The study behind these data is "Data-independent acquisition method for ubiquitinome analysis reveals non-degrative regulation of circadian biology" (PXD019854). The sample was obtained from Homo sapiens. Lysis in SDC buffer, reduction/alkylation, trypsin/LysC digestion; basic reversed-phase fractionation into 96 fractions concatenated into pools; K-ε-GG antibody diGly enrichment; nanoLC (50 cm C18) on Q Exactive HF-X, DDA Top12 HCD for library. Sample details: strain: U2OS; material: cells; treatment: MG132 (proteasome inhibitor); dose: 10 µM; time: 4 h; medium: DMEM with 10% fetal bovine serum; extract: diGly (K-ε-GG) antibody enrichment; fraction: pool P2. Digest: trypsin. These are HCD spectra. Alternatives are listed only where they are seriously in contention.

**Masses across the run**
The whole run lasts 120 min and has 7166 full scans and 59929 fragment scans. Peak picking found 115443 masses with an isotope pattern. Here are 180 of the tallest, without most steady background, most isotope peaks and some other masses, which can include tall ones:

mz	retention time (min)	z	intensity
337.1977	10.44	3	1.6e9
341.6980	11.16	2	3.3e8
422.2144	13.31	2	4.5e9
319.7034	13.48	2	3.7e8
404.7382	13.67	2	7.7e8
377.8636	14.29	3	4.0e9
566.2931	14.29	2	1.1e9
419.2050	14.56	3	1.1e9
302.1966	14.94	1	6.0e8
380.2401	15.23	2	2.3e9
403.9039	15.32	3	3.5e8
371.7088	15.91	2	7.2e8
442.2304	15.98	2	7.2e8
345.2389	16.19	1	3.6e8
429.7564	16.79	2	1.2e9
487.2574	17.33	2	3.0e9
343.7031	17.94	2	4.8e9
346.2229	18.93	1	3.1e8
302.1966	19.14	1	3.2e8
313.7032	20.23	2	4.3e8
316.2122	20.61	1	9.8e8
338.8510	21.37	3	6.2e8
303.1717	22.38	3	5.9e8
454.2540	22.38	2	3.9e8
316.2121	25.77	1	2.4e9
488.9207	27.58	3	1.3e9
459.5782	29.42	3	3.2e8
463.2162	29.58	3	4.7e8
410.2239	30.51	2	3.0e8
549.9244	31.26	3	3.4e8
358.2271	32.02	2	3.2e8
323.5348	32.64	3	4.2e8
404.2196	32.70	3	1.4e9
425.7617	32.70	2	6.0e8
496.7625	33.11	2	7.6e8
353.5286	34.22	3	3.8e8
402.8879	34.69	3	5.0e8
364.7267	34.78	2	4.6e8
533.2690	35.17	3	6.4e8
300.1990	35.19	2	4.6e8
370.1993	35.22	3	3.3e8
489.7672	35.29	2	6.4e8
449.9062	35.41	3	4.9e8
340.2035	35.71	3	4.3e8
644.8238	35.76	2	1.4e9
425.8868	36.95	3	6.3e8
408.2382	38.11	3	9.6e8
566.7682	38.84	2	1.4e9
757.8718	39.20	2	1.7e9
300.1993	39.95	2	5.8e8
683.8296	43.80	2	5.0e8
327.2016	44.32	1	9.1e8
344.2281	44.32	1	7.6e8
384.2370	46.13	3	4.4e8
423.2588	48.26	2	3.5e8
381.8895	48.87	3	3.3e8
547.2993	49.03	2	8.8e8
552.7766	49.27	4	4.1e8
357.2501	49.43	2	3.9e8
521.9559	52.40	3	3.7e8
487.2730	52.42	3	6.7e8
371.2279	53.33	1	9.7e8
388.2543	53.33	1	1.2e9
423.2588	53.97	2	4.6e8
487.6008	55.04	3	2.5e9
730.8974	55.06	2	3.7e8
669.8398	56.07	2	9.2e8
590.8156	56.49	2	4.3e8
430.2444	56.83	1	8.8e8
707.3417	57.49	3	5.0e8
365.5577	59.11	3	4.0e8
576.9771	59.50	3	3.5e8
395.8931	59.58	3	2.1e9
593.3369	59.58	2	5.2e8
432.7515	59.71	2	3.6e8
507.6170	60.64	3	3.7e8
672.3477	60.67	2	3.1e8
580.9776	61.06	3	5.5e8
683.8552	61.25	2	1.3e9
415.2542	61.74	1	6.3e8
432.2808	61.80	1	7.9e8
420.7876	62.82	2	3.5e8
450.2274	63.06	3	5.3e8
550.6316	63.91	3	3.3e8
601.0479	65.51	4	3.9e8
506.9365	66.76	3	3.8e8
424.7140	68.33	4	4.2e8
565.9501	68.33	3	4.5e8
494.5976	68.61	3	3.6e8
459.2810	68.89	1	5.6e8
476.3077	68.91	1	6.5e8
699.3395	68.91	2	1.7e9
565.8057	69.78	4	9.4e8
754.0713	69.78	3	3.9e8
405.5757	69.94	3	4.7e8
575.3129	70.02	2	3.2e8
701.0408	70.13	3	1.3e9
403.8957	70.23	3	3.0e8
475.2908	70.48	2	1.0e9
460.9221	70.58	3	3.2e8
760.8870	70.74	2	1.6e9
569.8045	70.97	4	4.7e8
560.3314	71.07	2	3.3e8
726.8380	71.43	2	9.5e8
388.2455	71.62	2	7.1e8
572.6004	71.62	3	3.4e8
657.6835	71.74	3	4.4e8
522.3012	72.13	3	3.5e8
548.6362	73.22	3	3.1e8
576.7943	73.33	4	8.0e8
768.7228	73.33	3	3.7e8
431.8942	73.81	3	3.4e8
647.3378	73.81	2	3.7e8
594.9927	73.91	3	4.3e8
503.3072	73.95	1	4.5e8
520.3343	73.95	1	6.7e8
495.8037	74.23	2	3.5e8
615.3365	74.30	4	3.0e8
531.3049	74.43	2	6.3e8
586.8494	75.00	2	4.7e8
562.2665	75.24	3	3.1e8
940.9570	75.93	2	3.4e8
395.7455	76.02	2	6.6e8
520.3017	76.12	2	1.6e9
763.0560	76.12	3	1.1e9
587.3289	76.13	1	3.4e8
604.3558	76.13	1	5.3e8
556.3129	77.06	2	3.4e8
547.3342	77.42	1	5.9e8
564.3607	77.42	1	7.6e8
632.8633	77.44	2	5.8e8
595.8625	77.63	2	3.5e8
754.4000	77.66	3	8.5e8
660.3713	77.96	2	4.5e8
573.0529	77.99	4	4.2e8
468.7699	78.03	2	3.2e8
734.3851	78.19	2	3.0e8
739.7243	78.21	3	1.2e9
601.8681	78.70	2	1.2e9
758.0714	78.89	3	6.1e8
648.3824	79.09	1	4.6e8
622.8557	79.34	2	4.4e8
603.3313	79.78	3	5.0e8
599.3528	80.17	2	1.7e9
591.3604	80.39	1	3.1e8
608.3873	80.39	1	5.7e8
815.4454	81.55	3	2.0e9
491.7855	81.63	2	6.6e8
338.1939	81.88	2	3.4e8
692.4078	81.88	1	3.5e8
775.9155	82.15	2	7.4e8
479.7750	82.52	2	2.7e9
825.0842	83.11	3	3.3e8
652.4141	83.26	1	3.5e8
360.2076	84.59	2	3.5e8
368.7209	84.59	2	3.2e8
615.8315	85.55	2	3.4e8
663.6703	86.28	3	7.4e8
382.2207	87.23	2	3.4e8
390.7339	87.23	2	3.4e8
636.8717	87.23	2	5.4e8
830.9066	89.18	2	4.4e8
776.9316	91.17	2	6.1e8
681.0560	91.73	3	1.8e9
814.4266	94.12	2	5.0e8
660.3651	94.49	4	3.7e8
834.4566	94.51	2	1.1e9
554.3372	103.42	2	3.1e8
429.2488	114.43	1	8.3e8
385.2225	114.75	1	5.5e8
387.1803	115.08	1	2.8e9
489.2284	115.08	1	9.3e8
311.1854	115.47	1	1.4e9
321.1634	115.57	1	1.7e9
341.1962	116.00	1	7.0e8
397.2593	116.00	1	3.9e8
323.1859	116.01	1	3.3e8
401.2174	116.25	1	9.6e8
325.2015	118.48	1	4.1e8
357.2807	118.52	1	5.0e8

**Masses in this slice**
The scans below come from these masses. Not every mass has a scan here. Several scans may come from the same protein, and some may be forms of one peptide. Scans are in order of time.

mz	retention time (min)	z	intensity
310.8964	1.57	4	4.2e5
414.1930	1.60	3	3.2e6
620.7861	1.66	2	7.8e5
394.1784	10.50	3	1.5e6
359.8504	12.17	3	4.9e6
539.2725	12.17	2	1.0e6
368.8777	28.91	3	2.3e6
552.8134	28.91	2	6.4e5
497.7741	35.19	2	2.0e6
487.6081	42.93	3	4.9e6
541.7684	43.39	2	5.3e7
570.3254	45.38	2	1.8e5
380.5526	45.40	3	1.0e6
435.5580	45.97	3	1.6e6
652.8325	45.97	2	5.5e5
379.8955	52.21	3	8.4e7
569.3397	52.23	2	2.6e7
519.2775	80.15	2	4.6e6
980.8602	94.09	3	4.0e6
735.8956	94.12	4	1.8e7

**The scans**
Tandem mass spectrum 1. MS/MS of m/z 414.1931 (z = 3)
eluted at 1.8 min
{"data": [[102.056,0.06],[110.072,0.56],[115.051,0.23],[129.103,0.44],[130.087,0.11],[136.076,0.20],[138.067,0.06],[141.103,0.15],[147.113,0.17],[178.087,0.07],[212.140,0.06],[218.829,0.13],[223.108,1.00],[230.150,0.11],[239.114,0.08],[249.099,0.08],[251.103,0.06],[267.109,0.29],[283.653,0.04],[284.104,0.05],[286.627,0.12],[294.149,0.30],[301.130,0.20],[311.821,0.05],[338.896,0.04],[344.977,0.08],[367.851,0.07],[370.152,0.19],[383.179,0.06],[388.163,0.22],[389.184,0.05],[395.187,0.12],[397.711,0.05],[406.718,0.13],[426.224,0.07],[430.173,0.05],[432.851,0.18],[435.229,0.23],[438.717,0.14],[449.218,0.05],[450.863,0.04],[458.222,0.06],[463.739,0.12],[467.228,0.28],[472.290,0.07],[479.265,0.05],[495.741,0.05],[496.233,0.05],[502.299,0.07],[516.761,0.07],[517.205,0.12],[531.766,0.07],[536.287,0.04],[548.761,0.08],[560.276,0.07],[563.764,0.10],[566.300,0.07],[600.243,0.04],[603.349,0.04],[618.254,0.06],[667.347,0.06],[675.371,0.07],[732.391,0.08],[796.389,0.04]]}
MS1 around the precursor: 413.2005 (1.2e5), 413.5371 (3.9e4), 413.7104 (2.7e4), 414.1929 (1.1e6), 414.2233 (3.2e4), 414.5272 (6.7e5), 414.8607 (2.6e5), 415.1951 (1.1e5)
Peak identities:
147.113: y1+ +K
294.149: y2+ +M(+15.99)
536.287: y3+ +K(+114.04)
495.741: y7++
251.103: b2+ +SY
388.163: b3+ +H
517.205: b4+ +E
618.254: b5+ +T
129.103: y1-H2O+
130.087: y1-NH3+
230.150: y2-CH4SO+
472.290: y3-CH4SO+
463.739: y7-CH4SO++
370.152: b3-H2O+
600.243: b5-H2O+
223.108: a2+
430.173: int(YHE)
102.056: E immonium
110.072: H immonium
136.076: Y immonium
Match: SYHETSK(+114.04)M(+15.99)K - 0.99

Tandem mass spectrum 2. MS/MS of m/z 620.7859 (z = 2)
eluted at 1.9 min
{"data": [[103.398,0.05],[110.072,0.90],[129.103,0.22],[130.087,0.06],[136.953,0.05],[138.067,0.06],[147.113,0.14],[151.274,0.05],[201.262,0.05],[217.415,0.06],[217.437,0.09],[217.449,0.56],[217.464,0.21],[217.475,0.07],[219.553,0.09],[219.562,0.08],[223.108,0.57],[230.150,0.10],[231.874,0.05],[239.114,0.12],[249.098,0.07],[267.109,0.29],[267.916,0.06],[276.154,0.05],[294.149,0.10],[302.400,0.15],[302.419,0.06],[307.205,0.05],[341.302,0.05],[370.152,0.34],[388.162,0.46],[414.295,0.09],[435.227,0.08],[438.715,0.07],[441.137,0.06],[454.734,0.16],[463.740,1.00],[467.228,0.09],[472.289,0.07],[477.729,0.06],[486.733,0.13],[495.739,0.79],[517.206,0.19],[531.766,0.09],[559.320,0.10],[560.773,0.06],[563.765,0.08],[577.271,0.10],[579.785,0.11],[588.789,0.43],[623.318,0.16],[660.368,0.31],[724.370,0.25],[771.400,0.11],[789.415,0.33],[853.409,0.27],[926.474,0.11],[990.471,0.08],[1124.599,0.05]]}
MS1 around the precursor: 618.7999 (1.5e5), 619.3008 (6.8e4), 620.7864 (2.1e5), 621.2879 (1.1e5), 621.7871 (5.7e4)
Same neutral mass as scan 1, at another charge and at about the same time. Shared peaks include that scan's b3+, b4+, y1+, y2+ and y7++.
Peak identities:
147.113: y1+ +K
294.149: y2+ +M(+15.99)
623.318: y4+ +SK(+114.04)
724.370: y5+ +T
853.409: y6+ +E
990.471: y7+ +H
495.739: y7++
577.271: y8++ +Y
388.162: b3+ +SYH
517.206: b4+ +E
129.103: y1-H2O+
130.087: y1-NH3+
230.150: y2-CH4SO+
472.289: y3-CH4SO+
559.320: y4-CH4SO+
660.368: y5-CH4SO+
789.415: y6-CH4SO+
926.474: y7-CH4SO+
463.740: y7-CH4SO++
486.733: y7-H2O++
370.152: b3-H2O+
223.108: a2+
588.789: precursor-CH4SO++
239.114: int(HE-CO)
249.098: int(HE-H2O)
267.109: int(HE)
110.072: H immonium
Match: SYHETSK(+114.04)M(+15.99)K - 0.99

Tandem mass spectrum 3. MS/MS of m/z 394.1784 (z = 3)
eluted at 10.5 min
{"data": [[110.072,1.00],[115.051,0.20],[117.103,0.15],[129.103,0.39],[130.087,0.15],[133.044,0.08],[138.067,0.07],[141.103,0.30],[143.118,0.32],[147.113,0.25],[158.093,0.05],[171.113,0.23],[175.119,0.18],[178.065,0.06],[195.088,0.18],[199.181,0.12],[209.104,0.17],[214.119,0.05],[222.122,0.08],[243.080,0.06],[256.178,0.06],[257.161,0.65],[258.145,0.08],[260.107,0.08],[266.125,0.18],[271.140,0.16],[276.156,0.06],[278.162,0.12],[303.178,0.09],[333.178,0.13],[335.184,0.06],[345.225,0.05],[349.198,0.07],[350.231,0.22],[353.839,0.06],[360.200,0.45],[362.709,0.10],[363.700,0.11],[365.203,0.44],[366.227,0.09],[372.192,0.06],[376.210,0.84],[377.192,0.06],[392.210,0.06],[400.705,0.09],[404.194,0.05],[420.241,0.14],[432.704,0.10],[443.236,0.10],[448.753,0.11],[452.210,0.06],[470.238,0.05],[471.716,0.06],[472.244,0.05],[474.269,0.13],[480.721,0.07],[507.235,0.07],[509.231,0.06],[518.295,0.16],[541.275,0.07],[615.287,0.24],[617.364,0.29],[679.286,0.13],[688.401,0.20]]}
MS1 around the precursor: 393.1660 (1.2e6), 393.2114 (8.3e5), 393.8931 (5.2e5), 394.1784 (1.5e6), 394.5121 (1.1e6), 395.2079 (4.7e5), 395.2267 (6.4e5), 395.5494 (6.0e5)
Peak identities:
175.119: y1+ +R
303.178: y3+ +GA
360.200: y4+ +G
507.235: y5+ +M(+15.99)
679.286: y7+ +GD
260.107: b2+ +VC(+57.02)
158.093: y1-NH3+
443.236: y5-CH4SO+
615.287: y7-CH4SO+
452.210: y8-H2O++
133.044: C(cam) immonium
Match: VC(+57.02)K(+114.04)GDM(+15.99)GGAR - 0.90

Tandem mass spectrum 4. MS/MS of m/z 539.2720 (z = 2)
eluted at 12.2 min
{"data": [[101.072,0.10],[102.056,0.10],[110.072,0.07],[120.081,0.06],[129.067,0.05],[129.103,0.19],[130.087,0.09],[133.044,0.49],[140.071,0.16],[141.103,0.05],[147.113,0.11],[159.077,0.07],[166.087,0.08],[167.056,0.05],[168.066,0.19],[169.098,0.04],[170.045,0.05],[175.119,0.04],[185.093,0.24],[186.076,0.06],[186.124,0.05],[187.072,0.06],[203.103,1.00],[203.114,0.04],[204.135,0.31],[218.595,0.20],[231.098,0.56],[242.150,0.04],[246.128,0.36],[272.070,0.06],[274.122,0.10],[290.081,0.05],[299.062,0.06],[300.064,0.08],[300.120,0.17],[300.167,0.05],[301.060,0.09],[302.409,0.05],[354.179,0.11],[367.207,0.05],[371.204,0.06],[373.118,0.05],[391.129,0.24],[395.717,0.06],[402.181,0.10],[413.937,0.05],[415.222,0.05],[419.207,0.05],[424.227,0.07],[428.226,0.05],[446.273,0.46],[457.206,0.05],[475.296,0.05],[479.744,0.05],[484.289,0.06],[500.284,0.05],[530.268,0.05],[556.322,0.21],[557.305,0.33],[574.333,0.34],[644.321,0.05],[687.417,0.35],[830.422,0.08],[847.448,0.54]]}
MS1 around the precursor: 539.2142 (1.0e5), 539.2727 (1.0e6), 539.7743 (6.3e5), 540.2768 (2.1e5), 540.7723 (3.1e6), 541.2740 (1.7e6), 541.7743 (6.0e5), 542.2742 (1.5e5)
Peak identities:
147.113: y1+ +K
204.135: y2+ +G
446.273: y3+ +K(+114.04)
574.333: y4+ +Q
687.417: y5+ +I
847.448: y6+ +C(+57.02)
424.227: y6++
231.098: b2+ +TE
391.129: b3+ +C(+57.02)
129.103: y1-H2O+
130.087: y1-NH3+
186.124: y2-H2O+
556.322: y4-H2O+
557.305: y4-NH3+
830.422: y6-NH3+
479.744: y7-H2O++
373.118: b3-H2O+
203.103: a2+
530.268: precursor-H2O++
242.150: int(IQ)
246.128: int(C(+57.02)I-CO)
272.070: int(EC(+57.02)-H2O)
274.122: int(C(+57.02)I)
290.081: int(EC(+57.02))
300.167: int(K(+114.04)G)
371.204: int(QK(+114.04))
402.181: int(C(+57.02)IQ)
428.226: int(QK(+114.04)G)
484.289: int(IQK(+114.04))
644.321: int(C(+57.02)IQK(+114.04))
101.072: Q immonium
102.056: E immonium
133.044: C(cam) immonium
Match: TEC(+57.02)IQK(+114.04)GK - 0.99

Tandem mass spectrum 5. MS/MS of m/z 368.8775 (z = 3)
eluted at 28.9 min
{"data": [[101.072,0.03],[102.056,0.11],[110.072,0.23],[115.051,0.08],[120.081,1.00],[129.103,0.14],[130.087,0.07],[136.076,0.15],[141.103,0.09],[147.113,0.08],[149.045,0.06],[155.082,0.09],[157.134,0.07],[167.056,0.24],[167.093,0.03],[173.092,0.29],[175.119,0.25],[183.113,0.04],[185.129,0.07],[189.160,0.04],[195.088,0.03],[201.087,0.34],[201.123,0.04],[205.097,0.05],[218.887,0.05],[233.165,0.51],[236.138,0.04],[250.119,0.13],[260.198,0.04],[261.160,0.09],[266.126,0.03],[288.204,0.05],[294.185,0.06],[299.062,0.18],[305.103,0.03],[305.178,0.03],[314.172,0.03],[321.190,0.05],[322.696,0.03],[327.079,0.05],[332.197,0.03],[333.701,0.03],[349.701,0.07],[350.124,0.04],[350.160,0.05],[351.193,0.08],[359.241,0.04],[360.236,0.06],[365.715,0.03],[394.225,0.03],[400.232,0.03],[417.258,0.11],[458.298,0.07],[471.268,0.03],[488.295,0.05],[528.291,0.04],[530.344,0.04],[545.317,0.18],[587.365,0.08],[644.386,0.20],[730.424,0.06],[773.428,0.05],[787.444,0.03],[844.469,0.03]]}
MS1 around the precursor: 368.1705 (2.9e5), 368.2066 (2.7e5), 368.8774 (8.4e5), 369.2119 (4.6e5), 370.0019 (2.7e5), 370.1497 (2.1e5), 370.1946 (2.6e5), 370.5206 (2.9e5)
Peak identities:
175.119: y1+ +R
417.258: y2+ +K(+114.04)
545.317: y3+ +Q
644.386: y4+ +V
322.696: y4++
773.428: y5+ +E
844.469: y6+ +A
261.160: b2+ +FI
332.197: b3+ +A
400.232: y2-NH3+
528.291: y3-NH3+
233.165: a2+
314.172: int(IAE)
101.072: Q immonium
102.056: E immonium
120.081: F immonium
Match: FIAEVQK(+114.04)R - 0.99

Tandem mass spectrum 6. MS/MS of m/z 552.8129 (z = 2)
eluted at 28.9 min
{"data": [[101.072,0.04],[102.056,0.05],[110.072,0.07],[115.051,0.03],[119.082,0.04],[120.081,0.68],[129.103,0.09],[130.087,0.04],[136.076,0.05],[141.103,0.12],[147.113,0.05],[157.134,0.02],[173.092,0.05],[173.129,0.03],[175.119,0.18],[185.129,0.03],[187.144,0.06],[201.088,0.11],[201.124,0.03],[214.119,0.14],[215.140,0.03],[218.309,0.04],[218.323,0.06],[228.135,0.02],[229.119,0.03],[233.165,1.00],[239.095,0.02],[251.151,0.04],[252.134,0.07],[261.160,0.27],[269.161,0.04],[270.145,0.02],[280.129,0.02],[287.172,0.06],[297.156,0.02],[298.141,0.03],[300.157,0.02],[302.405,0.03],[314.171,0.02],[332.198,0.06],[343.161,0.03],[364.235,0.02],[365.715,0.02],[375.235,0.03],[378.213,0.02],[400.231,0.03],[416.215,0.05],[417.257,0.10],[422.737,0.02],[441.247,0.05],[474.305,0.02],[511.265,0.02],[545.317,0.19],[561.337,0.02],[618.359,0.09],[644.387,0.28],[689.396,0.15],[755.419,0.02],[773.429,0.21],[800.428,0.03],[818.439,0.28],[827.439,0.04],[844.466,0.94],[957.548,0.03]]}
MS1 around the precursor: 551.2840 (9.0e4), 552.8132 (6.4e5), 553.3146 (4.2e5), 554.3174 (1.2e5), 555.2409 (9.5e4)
The same neutral mass as scan 5, in a different charge state and at about the same time. Recurring here: that scan's b2+, b3+, y1+, y2+, y3+, y4+, y5+ and y6+.
Peak identities:
175.119: y1+ +R
417.257: y2+ +K(+114.04)
545.317: y3+ +Q
644.387: y4+ +V
773.429: y5+ +E
844.466: y6+ +A
422.737: y6++
957.548: y7+ +I
261.160: b2+ +FI
332.198: b3+ +A
400.231: y2-NH3+
755.419: y5-H2O+
378.213: y5-H2O++
827.439: y6-NH3+
233.165: a2+
157.134: int(IA-CO)
173.092: int(AE-CO)
185.129: int(IA)
201.088: int(AE)
201.124: int(EV-CO)
228.135: int(VQ)
229.119: int(EV)
300.157: int(AEV)
314.171: int(IAE)
101.072: Q immonium
102.056: E immonium
120.081: F immonium
Match: FIAEVQK(+114.04)R - 0.99

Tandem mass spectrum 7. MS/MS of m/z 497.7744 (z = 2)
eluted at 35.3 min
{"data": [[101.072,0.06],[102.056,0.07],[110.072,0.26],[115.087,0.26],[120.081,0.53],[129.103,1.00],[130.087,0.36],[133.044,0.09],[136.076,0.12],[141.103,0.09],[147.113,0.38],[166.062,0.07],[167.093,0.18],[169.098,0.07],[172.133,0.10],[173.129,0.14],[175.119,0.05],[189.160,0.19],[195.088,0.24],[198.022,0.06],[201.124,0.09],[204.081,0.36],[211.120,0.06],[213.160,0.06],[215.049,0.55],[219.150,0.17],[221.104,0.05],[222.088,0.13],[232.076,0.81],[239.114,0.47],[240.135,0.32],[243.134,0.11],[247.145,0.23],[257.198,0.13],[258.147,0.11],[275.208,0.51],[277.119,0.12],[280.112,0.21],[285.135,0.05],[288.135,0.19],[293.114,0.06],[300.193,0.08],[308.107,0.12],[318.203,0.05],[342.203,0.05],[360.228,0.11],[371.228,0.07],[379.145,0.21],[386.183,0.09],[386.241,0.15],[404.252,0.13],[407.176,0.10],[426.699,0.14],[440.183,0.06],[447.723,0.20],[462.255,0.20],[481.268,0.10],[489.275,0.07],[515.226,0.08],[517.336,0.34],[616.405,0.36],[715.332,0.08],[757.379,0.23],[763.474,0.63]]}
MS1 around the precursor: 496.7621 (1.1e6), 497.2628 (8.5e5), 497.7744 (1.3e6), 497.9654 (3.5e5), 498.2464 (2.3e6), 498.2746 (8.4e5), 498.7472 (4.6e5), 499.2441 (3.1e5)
Peak identities:
147.113: y1+ +K
275.208: y2+ +K
404.252: y3+ +E
517.336: y4+ +L
616.405: y5+ +V
763.474: y6+ +F
462.255: y7++ +C(+57.02)
232.076: b2+ +AC(+57.02)
379.145: b3+ +F
129.103: y1-H2O+
130.087: y1-NH3+
257.198: y2-H2O+
386.241: y3-H2O+
300.193: y5-NH3++
204.081: a2+
342.203: int(VLE)
360.228: int(FVL)
371.228: int(LEK)
407.176: int(C(+57.02)FV)
489.275: int(FVLE)
102.056: E immonium
120.081: F immonium
133.044: C(cam) immonium
Match: AC(+57.02)FVLEKK - 0.99

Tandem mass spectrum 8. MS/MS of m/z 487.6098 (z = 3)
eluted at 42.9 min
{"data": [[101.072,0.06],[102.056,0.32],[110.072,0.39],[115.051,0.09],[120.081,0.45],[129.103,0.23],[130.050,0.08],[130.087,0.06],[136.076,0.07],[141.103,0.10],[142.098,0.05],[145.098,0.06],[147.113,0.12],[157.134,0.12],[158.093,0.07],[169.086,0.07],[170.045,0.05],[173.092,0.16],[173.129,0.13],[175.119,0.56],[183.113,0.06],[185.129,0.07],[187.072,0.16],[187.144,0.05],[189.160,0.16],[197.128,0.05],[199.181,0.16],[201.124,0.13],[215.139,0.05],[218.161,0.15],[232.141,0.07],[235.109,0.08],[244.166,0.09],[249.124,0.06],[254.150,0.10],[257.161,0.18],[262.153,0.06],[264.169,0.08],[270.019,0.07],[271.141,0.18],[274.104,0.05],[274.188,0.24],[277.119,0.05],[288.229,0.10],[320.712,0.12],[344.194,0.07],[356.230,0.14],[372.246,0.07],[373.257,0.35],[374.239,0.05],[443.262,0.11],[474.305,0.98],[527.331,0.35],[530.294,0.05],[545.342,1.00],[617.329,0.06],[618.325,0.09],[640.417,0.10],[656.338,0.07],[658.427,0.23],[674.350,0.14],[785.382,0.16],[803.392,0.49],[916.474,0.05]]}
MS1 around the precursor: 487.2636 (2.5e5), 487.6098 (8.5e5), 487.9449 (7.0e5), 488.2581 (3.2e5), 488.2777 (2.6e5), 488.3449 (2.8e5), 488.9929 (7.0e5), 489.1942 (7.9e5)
Peak identities:
175.119: y1+ +R
274.188: y2+ +V
373.257: y3+ +V
474.305: y4+ +T
545.342: y5+ +A
658.427: y6+ +L
344.194: b2+ +K(+114.04)T
443.262: b3+ +V
530.294: b4+ +S
617.329: b5+ +S
674.350: b6+ +G
803.392: b7+ +E
916.474: b8+ +L
158.093: y1-NH3+
257.161: y2-NH3+
356.230: y3-NH3+
527.331: y5-H2O+
264.169: y5-H2O++
640.417: y6-H2O+
320.712: y6-H2O++
656.338: b6-H2O+
785.382: b7-H2O+
145.098: int(AT-CO)
157.134: int(LA-CO)
173.092: int(AT)
173.129: int(TV-CO)
183.113: int(TV-H2O)
185.129: int(LA)
187.072: int(GE)
201.124: int(TV)
274.104: int(SGE)
102.056: E immonium
Match: K(+114.04)TVSSGELATVVR - 0.99

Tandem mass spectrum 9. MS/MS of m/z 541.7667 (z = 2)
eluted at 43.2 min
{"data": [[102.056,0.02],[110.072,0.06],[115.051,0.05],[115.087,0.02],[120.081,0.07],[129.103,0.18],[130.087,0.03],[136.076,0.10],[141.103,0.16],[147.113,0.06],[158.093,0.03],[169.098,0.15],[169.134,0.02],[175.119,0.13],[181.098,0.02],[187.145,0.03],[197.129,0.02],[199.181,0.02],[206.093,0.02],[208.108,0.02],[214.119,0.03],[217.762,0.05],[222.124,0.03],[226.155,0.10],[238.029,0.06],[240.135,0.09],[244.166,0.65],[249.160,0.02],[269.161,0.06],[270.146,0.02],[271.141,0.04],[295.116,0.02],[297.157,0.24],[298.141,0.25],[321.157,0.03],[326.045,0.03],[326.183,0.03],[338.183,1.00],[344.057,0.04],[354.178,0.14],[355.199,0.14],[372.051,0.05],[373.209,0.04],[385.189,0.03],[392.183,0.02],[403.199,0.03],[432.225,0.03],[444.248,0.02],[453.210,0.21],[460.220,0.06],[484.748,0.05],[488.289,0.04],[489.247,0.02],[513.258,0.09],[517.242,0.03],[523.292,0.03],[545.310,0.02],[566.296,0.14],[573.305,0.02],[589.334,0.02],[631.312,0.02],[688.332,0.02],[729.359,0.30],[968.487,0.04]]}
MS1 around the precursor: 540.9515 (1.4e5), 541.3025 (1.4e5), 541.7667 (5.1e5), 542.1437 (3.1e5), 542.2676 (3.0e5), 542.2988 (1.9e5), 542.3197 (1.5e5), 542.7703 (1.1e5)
Peak identities:
175.119: y1+ +R
338.183: y2+ +Y
453.210: y3+ +D
566.296: y4+ +L
729.359: y5+ +Y
354.178: b2+ +(-17.03)-QK(+114.04)
517.242: b3+ +Y
158.093: y1-NH3+
321.157: y2-NH3+
326.183: a2+
489.247: a3+
392.183: int(YLD)
136.076: Y immonium
Match: (-17.03)-QK(+114.04)YLDYR - 0.99

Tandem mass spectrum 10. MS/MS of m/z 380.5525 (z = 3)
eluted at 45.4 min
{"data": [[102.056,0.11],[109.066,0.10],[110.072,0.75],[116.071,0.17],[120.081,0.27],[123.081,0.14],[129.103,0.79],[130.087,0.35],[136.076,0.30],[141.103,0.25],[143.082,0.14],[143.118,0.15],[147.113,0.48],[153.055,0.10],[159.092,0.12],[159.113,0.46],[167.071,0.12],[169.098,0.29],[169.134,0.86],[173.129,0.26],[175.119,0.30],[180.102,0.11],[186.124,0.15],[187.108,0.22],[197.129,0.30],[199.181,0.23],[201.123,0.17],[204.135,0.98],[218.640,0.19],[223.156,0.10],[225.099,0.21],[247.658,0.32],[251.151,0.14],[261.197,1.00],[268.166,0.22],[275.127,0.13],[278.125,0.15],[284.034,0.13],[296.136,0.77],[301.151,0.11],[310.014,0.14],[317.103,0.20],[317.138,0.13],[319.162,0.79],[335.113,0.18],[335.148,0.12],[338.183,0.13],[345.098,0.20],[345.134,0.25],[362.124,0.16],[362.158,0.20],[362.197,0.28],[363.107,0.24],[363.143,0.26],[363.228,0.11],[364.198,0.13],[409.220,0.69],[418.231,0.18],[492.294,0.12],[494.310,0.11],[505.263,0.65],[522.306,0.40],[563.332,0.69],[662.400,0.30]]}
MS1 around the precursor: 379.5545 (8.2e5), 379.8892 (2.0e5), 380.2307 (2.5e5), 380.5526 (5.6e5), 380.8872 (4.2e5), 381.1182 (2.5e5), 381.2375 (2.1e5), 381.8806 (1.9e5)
Peak identities:
147.113: y1+ +K
204.135: y2+ +G
319.162: y3+ +D
418.231: y4+ +V
505.263: y5+ +S
296.136: b3+ +ASH
409.220: b4+ +I
522.306: b5+ +L
129.103: y1-H2O+
130.087: y1-NH3+
186.124: y2-H2O+
187.108: y2-NH3+
301.151: y3-H2O+
278.125: b3-H2O+
494.310: a5+
338.183: int(SHI)
110.072: H immonium
Match: ASHILISVDGK - 0.99

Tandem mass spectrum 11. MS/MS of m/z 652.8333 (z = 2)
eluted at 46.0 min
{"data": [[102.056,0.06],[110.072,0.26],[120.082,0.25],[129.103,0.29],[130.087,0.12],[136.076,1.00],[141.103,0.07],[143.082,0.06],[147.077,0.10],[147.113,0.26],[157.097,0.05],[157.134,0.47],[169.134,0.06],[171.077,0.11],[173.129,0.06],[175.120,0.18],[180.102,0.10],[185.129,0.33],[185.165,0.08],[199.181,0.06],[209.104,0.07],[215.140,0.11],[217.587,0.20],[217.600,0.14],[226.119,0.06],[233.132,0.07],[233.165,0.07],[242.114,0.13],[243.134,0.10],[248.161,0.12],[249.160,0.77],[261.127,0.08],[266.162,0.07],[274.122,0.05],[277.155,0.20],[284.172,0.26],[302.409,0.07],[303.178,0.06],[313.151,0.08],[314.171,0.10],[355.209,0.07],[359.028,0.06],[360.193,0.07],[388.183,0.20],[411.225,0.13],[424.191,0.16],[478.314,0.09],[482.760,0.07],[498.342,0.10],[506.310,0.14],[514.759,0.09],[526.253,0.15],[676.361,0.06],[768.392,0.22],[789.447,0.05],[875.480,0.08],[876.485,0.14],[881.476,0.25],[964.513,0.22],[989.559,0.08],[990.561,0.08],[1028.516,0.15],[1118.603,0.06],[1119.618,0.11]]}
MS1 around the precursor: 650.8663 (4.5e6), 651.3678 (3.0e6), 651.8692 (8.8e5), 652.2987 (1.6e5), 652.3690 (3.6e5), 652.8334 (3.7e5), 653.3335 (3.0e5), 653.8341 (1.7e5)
Peak identities:
147.113: y1+ +K
248.161: y2+ +T
411.225: y3+ +Y
526.253: y4+ +D
768.392: y5+ +K(+114.04)
881.476: y6+ +L
1028.516: y7+ +M(+15.99)
514.759: y7++
277.155: b2+ +YL
424.191: b3+ +M(+15.99)
129.103: y1-H2O+
130.087: y1-NH3+
964.513: y7-CH4SO+
482.760: y7-CH4SO++
360.193: b3-CH4SO+
249.160: a2+
136.076: Y immonium
Match: YLM(+15.99)LK(+114.04)DYTK - 0.99

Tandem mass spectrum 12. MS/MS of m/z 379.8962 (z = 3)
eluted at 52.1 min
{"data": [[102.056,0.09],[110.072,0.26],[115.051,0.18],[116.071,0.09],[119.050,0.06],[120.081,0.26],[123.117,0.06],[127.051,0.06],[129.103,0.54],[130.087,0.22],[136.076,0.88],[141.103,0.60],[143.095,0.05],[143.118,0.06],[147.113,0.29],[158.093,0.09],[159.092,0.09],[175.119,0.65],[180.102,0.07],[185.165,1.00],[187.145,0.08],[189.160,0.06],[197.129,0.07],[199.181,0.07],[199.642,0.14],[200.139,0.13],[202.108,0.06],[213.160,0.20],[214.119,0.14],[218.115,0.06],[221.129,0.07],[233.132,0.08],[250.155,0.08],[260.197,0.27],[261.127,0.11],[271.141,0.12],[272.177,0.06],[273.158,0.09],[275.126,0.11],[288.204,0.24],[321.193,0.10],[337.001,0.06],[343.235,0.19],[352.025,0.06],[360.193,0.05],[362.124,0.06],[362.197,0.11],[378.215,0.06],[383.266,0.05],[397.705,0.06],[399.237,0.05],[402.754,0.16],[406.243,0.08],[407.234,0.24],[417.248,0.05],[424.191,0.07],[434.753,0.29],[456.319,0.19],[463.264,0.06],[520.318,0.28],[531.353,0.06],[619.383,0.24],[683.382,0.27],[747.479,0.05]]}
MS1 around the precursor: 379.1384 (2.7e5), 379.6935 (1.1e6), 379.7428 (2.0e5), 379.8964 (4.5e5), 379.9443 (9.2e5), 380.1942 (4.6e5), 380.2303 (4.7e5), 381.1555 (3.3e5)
Peak identities:
147.113: y1+ +K
260.197: y2+ +L
407.234: y3+ +M(+15.99)
520.318: y4+ +L
683.382: y5+ +Y
463.264: y6++ +K(+114.04)
213.160: b2+ +LV
129.103: y1-H2O+
130.087: y1-NH3+
343.235: y3-CH4SO+
456.319: y4-CH4SO+
619.383: y5-CH4SO+
185.165: a2+
424.191: int(YLM(+15.99))
136.076: Y immonium
Match: LVK(+114.04)YLM(+15.99)LK - 0.75; else LVK(+114.04)YLM(+15.99)IK - 0.25
Mass alone cannot separate the I and L versions.

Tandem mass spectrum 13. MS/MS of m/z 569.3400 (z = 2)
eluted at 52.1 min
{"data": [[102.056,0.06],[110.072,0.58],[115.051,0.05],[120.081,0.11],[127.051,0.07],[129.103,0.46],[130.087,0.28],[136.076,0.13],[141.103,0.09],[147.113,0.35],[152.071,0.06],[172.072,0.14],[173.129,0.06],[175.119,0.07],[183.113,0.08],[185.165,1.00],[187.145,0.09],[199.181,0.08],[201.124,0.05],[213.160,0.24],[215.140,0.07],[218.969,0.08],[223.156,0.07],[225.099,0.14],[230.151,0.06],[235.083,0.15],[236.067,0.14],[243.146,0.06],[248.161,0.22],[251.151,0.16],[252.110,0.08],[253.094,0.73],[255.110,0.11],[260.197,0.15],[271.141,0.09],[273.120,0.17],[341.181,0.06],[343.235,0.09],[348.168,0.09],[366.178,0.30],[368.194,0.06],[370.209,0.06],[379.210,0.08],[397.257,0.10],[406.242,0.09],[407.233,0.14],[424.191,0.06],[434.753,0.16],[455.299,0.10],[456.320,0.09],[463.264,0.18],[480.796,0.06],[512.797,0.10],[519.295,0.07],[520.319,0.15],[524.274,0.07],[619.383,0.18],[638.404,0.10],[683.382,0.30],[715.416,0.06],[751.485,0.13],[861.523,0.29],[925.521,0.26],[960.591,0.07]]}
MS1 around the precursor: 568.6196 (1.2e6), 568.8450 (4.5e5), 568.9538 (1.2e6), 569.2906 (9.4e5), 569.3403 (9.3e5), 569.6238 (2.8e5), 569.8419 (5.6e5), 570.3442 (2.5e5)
Peak identities:
147.113: y1+ +K
260.197: y2+ +L
407.233: y3+ +M(+15.99)
520.319: y4+ +L
683.382: y5+ +Y
925.521: y6+ +K(+114.04)
463.264: y6++
512.797: y7++ +V
213.160: b2+ +LV
455.299: b3+ +K(+114.04)
129.103: y1-H2O+
130.087: y1-NH3+
343.235: y3-CH4SO+
456.320: y4-CH4SO+
619.383: y5-CH4SO+
861.523: y6-CH4SO+
960.591: y7-CH4SO+
480.796: y7-CH4SO++
185.165: a2+
424.191: int(YLM(+15.99))
519.295: int(K(+114.04)YL)
136.076: Y immonium
Match: LVK(+114.04)YLM(+15.99)LK - 0.75; else LVK(+114.04)YLM(+15.99)IK - 0.25
Mass alone cannot separate the I and L versions.

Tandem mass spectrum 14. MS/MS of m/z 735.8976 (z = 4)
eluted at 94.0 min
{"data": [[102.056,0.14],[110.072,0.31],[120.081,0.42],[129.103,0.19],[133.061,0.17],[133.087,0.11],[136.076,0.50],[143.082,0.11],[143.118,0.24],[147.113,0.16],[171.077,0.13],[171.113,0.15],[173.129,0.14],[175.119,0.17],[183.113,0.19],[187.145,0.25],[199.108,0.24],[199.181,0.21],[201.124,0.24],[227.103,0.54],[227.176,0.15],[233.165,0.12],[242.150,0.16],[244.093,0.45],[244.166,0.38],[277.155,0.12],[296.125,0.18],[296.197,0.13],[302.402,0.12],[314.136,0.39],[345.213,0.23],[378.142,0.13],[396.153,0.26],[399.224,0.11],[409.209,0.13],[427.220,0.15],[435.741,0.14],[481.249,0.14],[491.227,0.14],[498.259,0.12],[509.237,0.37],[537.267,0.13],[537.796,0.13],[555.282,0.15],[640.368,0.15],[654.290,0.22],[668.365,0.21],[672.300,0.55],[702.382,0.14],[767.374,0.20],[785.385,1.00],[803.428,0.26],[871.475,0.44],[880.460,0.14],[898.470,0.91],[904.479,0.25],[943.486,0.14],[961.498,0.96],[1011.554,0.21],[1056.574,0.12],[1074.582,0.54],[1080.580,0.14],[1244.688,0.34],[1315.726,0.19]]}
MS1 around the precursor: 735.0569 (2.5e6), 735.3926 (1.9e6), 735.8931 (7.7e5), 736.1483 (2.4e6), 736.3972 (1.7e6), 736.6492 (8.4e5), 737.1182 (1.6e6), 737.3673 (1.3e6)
Peak identities:
147.113: y1+ +K
244.166: y2+ +P
345.213: y3+ +T
702.382: y5+ +K(+114.04)D
803.428: y6+ +T
904.479: y7+ +T
961.498: y8+ +G
481.249: y8++
1074.582: y9+ +L
537.796: y9++
1244.688: y11+ +GI
1315.726: y12+ +A
871.475: y16++
396.153: b3+ +EEH
509.237: b4+ +L
672.300: b5+ +Y
785.385: b6+ +I
898.470: b7+ +L
1011.554: b8+ +I
129.103: y1-H2O+
943.486: y8-H2O+
1056.574: y9-H2O+
378.142: b3-H2O+
491.227: b4-H2O+
654.290: b5-H2O+
767.374: b6-H2O+
880.460: b7-H2O+
1080.580: b9-H2O+
102.056: a1+
143.118: int(GI-CO)
171.113: int(GI)
173.129: int(IS-CO)
183.113: int(IS-H2O)
199.108: int(TP)
199.181: int(IL-CO)
201.124: int(IS)
227.103: int(PE)
227.176: int(IL)
242.150: int(LAG)
277.155: int(LY)
296.125: int(PES-H2O)
314.136: int(PES)
399.224: int(ISTP)
427.220: int(PESL)
498.259: int(PESLA)
555.282: int(PESLAG)
110.072: H immonium
136.076: Y immonium
Match: EEHLYILISTPESLAGILGTTK(+114.04)DTPK - 0.99

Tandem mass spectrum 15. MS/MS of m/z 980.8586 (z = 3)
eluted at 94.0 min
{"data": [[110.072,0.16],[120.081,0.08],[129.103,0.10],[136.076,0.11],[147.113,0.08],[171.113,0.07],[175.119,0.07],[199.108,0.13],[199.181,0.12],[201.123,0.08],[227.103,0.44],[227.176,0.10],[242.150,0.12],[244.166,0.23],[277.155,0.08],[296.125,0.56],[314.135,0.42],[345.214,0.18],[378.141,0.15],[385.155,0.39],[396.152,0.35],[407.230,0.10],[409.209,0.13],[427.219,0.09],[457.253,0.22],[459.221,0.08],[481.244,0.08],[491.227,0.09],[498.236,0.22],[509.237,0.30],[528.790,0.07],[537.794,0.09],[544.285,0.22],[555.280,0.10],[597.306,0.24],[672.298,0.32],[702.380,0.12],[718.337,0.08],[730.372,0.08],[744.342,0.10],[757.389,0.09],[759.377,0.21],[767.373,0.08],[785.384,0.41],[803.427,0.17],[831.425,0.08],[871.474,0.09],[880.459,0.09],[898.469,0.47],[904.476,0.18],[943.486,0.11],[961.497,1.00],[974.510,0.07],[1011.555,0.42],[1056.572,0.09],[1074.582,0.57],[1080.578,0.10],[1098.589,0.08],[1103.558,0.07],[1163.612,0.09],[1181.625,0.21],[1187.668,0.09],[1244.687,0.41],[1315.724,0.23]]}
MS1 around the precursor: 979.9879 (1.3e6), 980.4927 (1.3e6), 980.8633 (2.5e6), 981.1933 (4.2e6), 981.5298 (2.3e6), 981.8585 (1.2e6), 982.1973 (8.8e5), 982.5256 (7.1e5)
The same neutral mass as scan 14, at another charge and at about the same time. Recurring here: scan 14's y6+, y7+, y8+, y9+, y9++, y11+, y12+ and y16++.
Peak identities:
147.113: y1+ +K
244.166: y2+ +P
345.214: y3+ +T
702.380: y5+ +K(+114.04)D
803.427: y6+ +T
904.476: y7+ +T
961.497: y8+ +G
1074.582: y9+ +L
537.794: y9++
1187.668: y10+ +I
1244.687: y11+ +G
1315.724: y12+ +A
871.474: y16++
396.152: b3+ +EEH
509.237: b4+ +L
672.298: b5+ +Y
785.384: b6+ +I
898.469: b7+ +L
1011.555: b8+ +I
1098.589: b9+ +S
129.103: y1-H2O+
943.486: y8-H2O+
1056.572: y9-H2O+
528.790: y9-H2O++
378.141: b3-H2O+
491.227: b4-H2O+
767.373: b6-H2O+
880.459: b7-H2O+
1080.578: b9-H2O+
1181.625: b10-H2O+
481.244: a4+
757.389: a6+
171.113: int(GI)
199.108: int(TP)
199.181: int(IL-CO)
201.123: int(IS)
227.103: int(PE)
227.176: int(IL)
242.150: int(LAG)
277.155: int(LY)
296.125: int(PES-H2O)
314.135: int(PES)
427.219: int(PESL)
459.221: int(TK(+114.04)D)
555.280: int(PESLAG)
110.072: H immonium
136.076: Y immonium
Match: EEHLYILISTPESLAGILGTTK(+114.04)DTPK - 0.99

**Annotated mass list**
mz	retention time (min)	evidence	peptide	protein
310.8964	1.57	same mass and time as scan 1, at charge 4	SYHETSK(+114.04)M(+15.99)K	MAGED1 (or a close relative)
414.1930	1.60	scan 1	SYHETSK(+114.04)M(+15.99)K	MAGED1 (or a close relative)
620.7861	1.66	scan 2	SYHETSK(+114.04)M(+15.99)K	MAGED1 (or a close relative)
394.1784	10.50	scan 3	VC(+57.02)K(+114.04)GDM(+15.99)GGAR	SEMA4C
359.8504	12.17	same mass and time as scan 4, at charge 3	TEC(+57.02)IQK(+114.04)GK	SEMA4C
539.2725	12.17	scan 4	TEC(+57.02)IQK(+114.04)GK	SEMA4C
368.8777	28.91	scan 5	FIAEVQK(+114.04)R	MAGED1
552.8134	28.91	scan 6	FIAEVQK(+114.04)R	MAGED1
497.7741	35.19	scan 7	AC(+57.02)FVLEKK	MAGED1
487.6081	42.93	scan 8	K(+114.04)TVSSGELATVVR	SEMA4C
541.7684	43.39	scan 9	(-17.03)-QK(+114.04)YLDYR	MAGED1
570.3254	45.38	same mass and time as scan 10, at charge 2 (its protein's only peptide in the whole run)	ASHILISVDGK	STRADA (rests on one peptide)
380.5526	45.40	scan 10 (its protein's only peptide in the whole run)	ASHILISVDGK	STRADA (rests on one peptide)
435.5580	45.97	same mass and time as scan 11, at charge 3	YLM(+15.99)LK(+114.04)DYTK	MAGED1
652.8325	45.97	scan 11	YLM(+15.99)LK(+114.04)DYTK	MAGED1
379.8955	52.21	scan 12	LVK(+114.04)YLM(+15.99)LK (I or L uncertain)	MAGED1 (or a close relative)
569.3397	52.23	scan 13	LVK(+114.04)YLM(+15.99)LK (I or L uncertain)	MAGED1 (or a close relative)
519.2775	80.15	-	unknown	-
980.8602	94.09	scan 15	EEHLYILISTPESLAGILGTTK(+114.04)DTPK	MAGED1
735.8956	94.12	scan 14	EEHLYILISTPESLAGILGTTK(+114.04)DTPK	MAGED1

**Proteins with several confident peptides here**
- Scans 1, 2, 5, 6, 7, 9, 11, 12, 13, 14 and 15: 7 peptides of Melanoma-associated antigen D1 (MAGED1, Q9Y5V3). These scans cover residues 478-489, 516-523, 534-559, 614-620, 638-646 and 650-657 of its 778 residues. 2 of the peptides could also come from a close relative.
- Scans 3, 4 and 8: 3 peptides of Semaphorin-4C (SEMA4C, Q9C0C4). These scans cover residues 31-43, 97-104 and 260-269 of its 833 residues.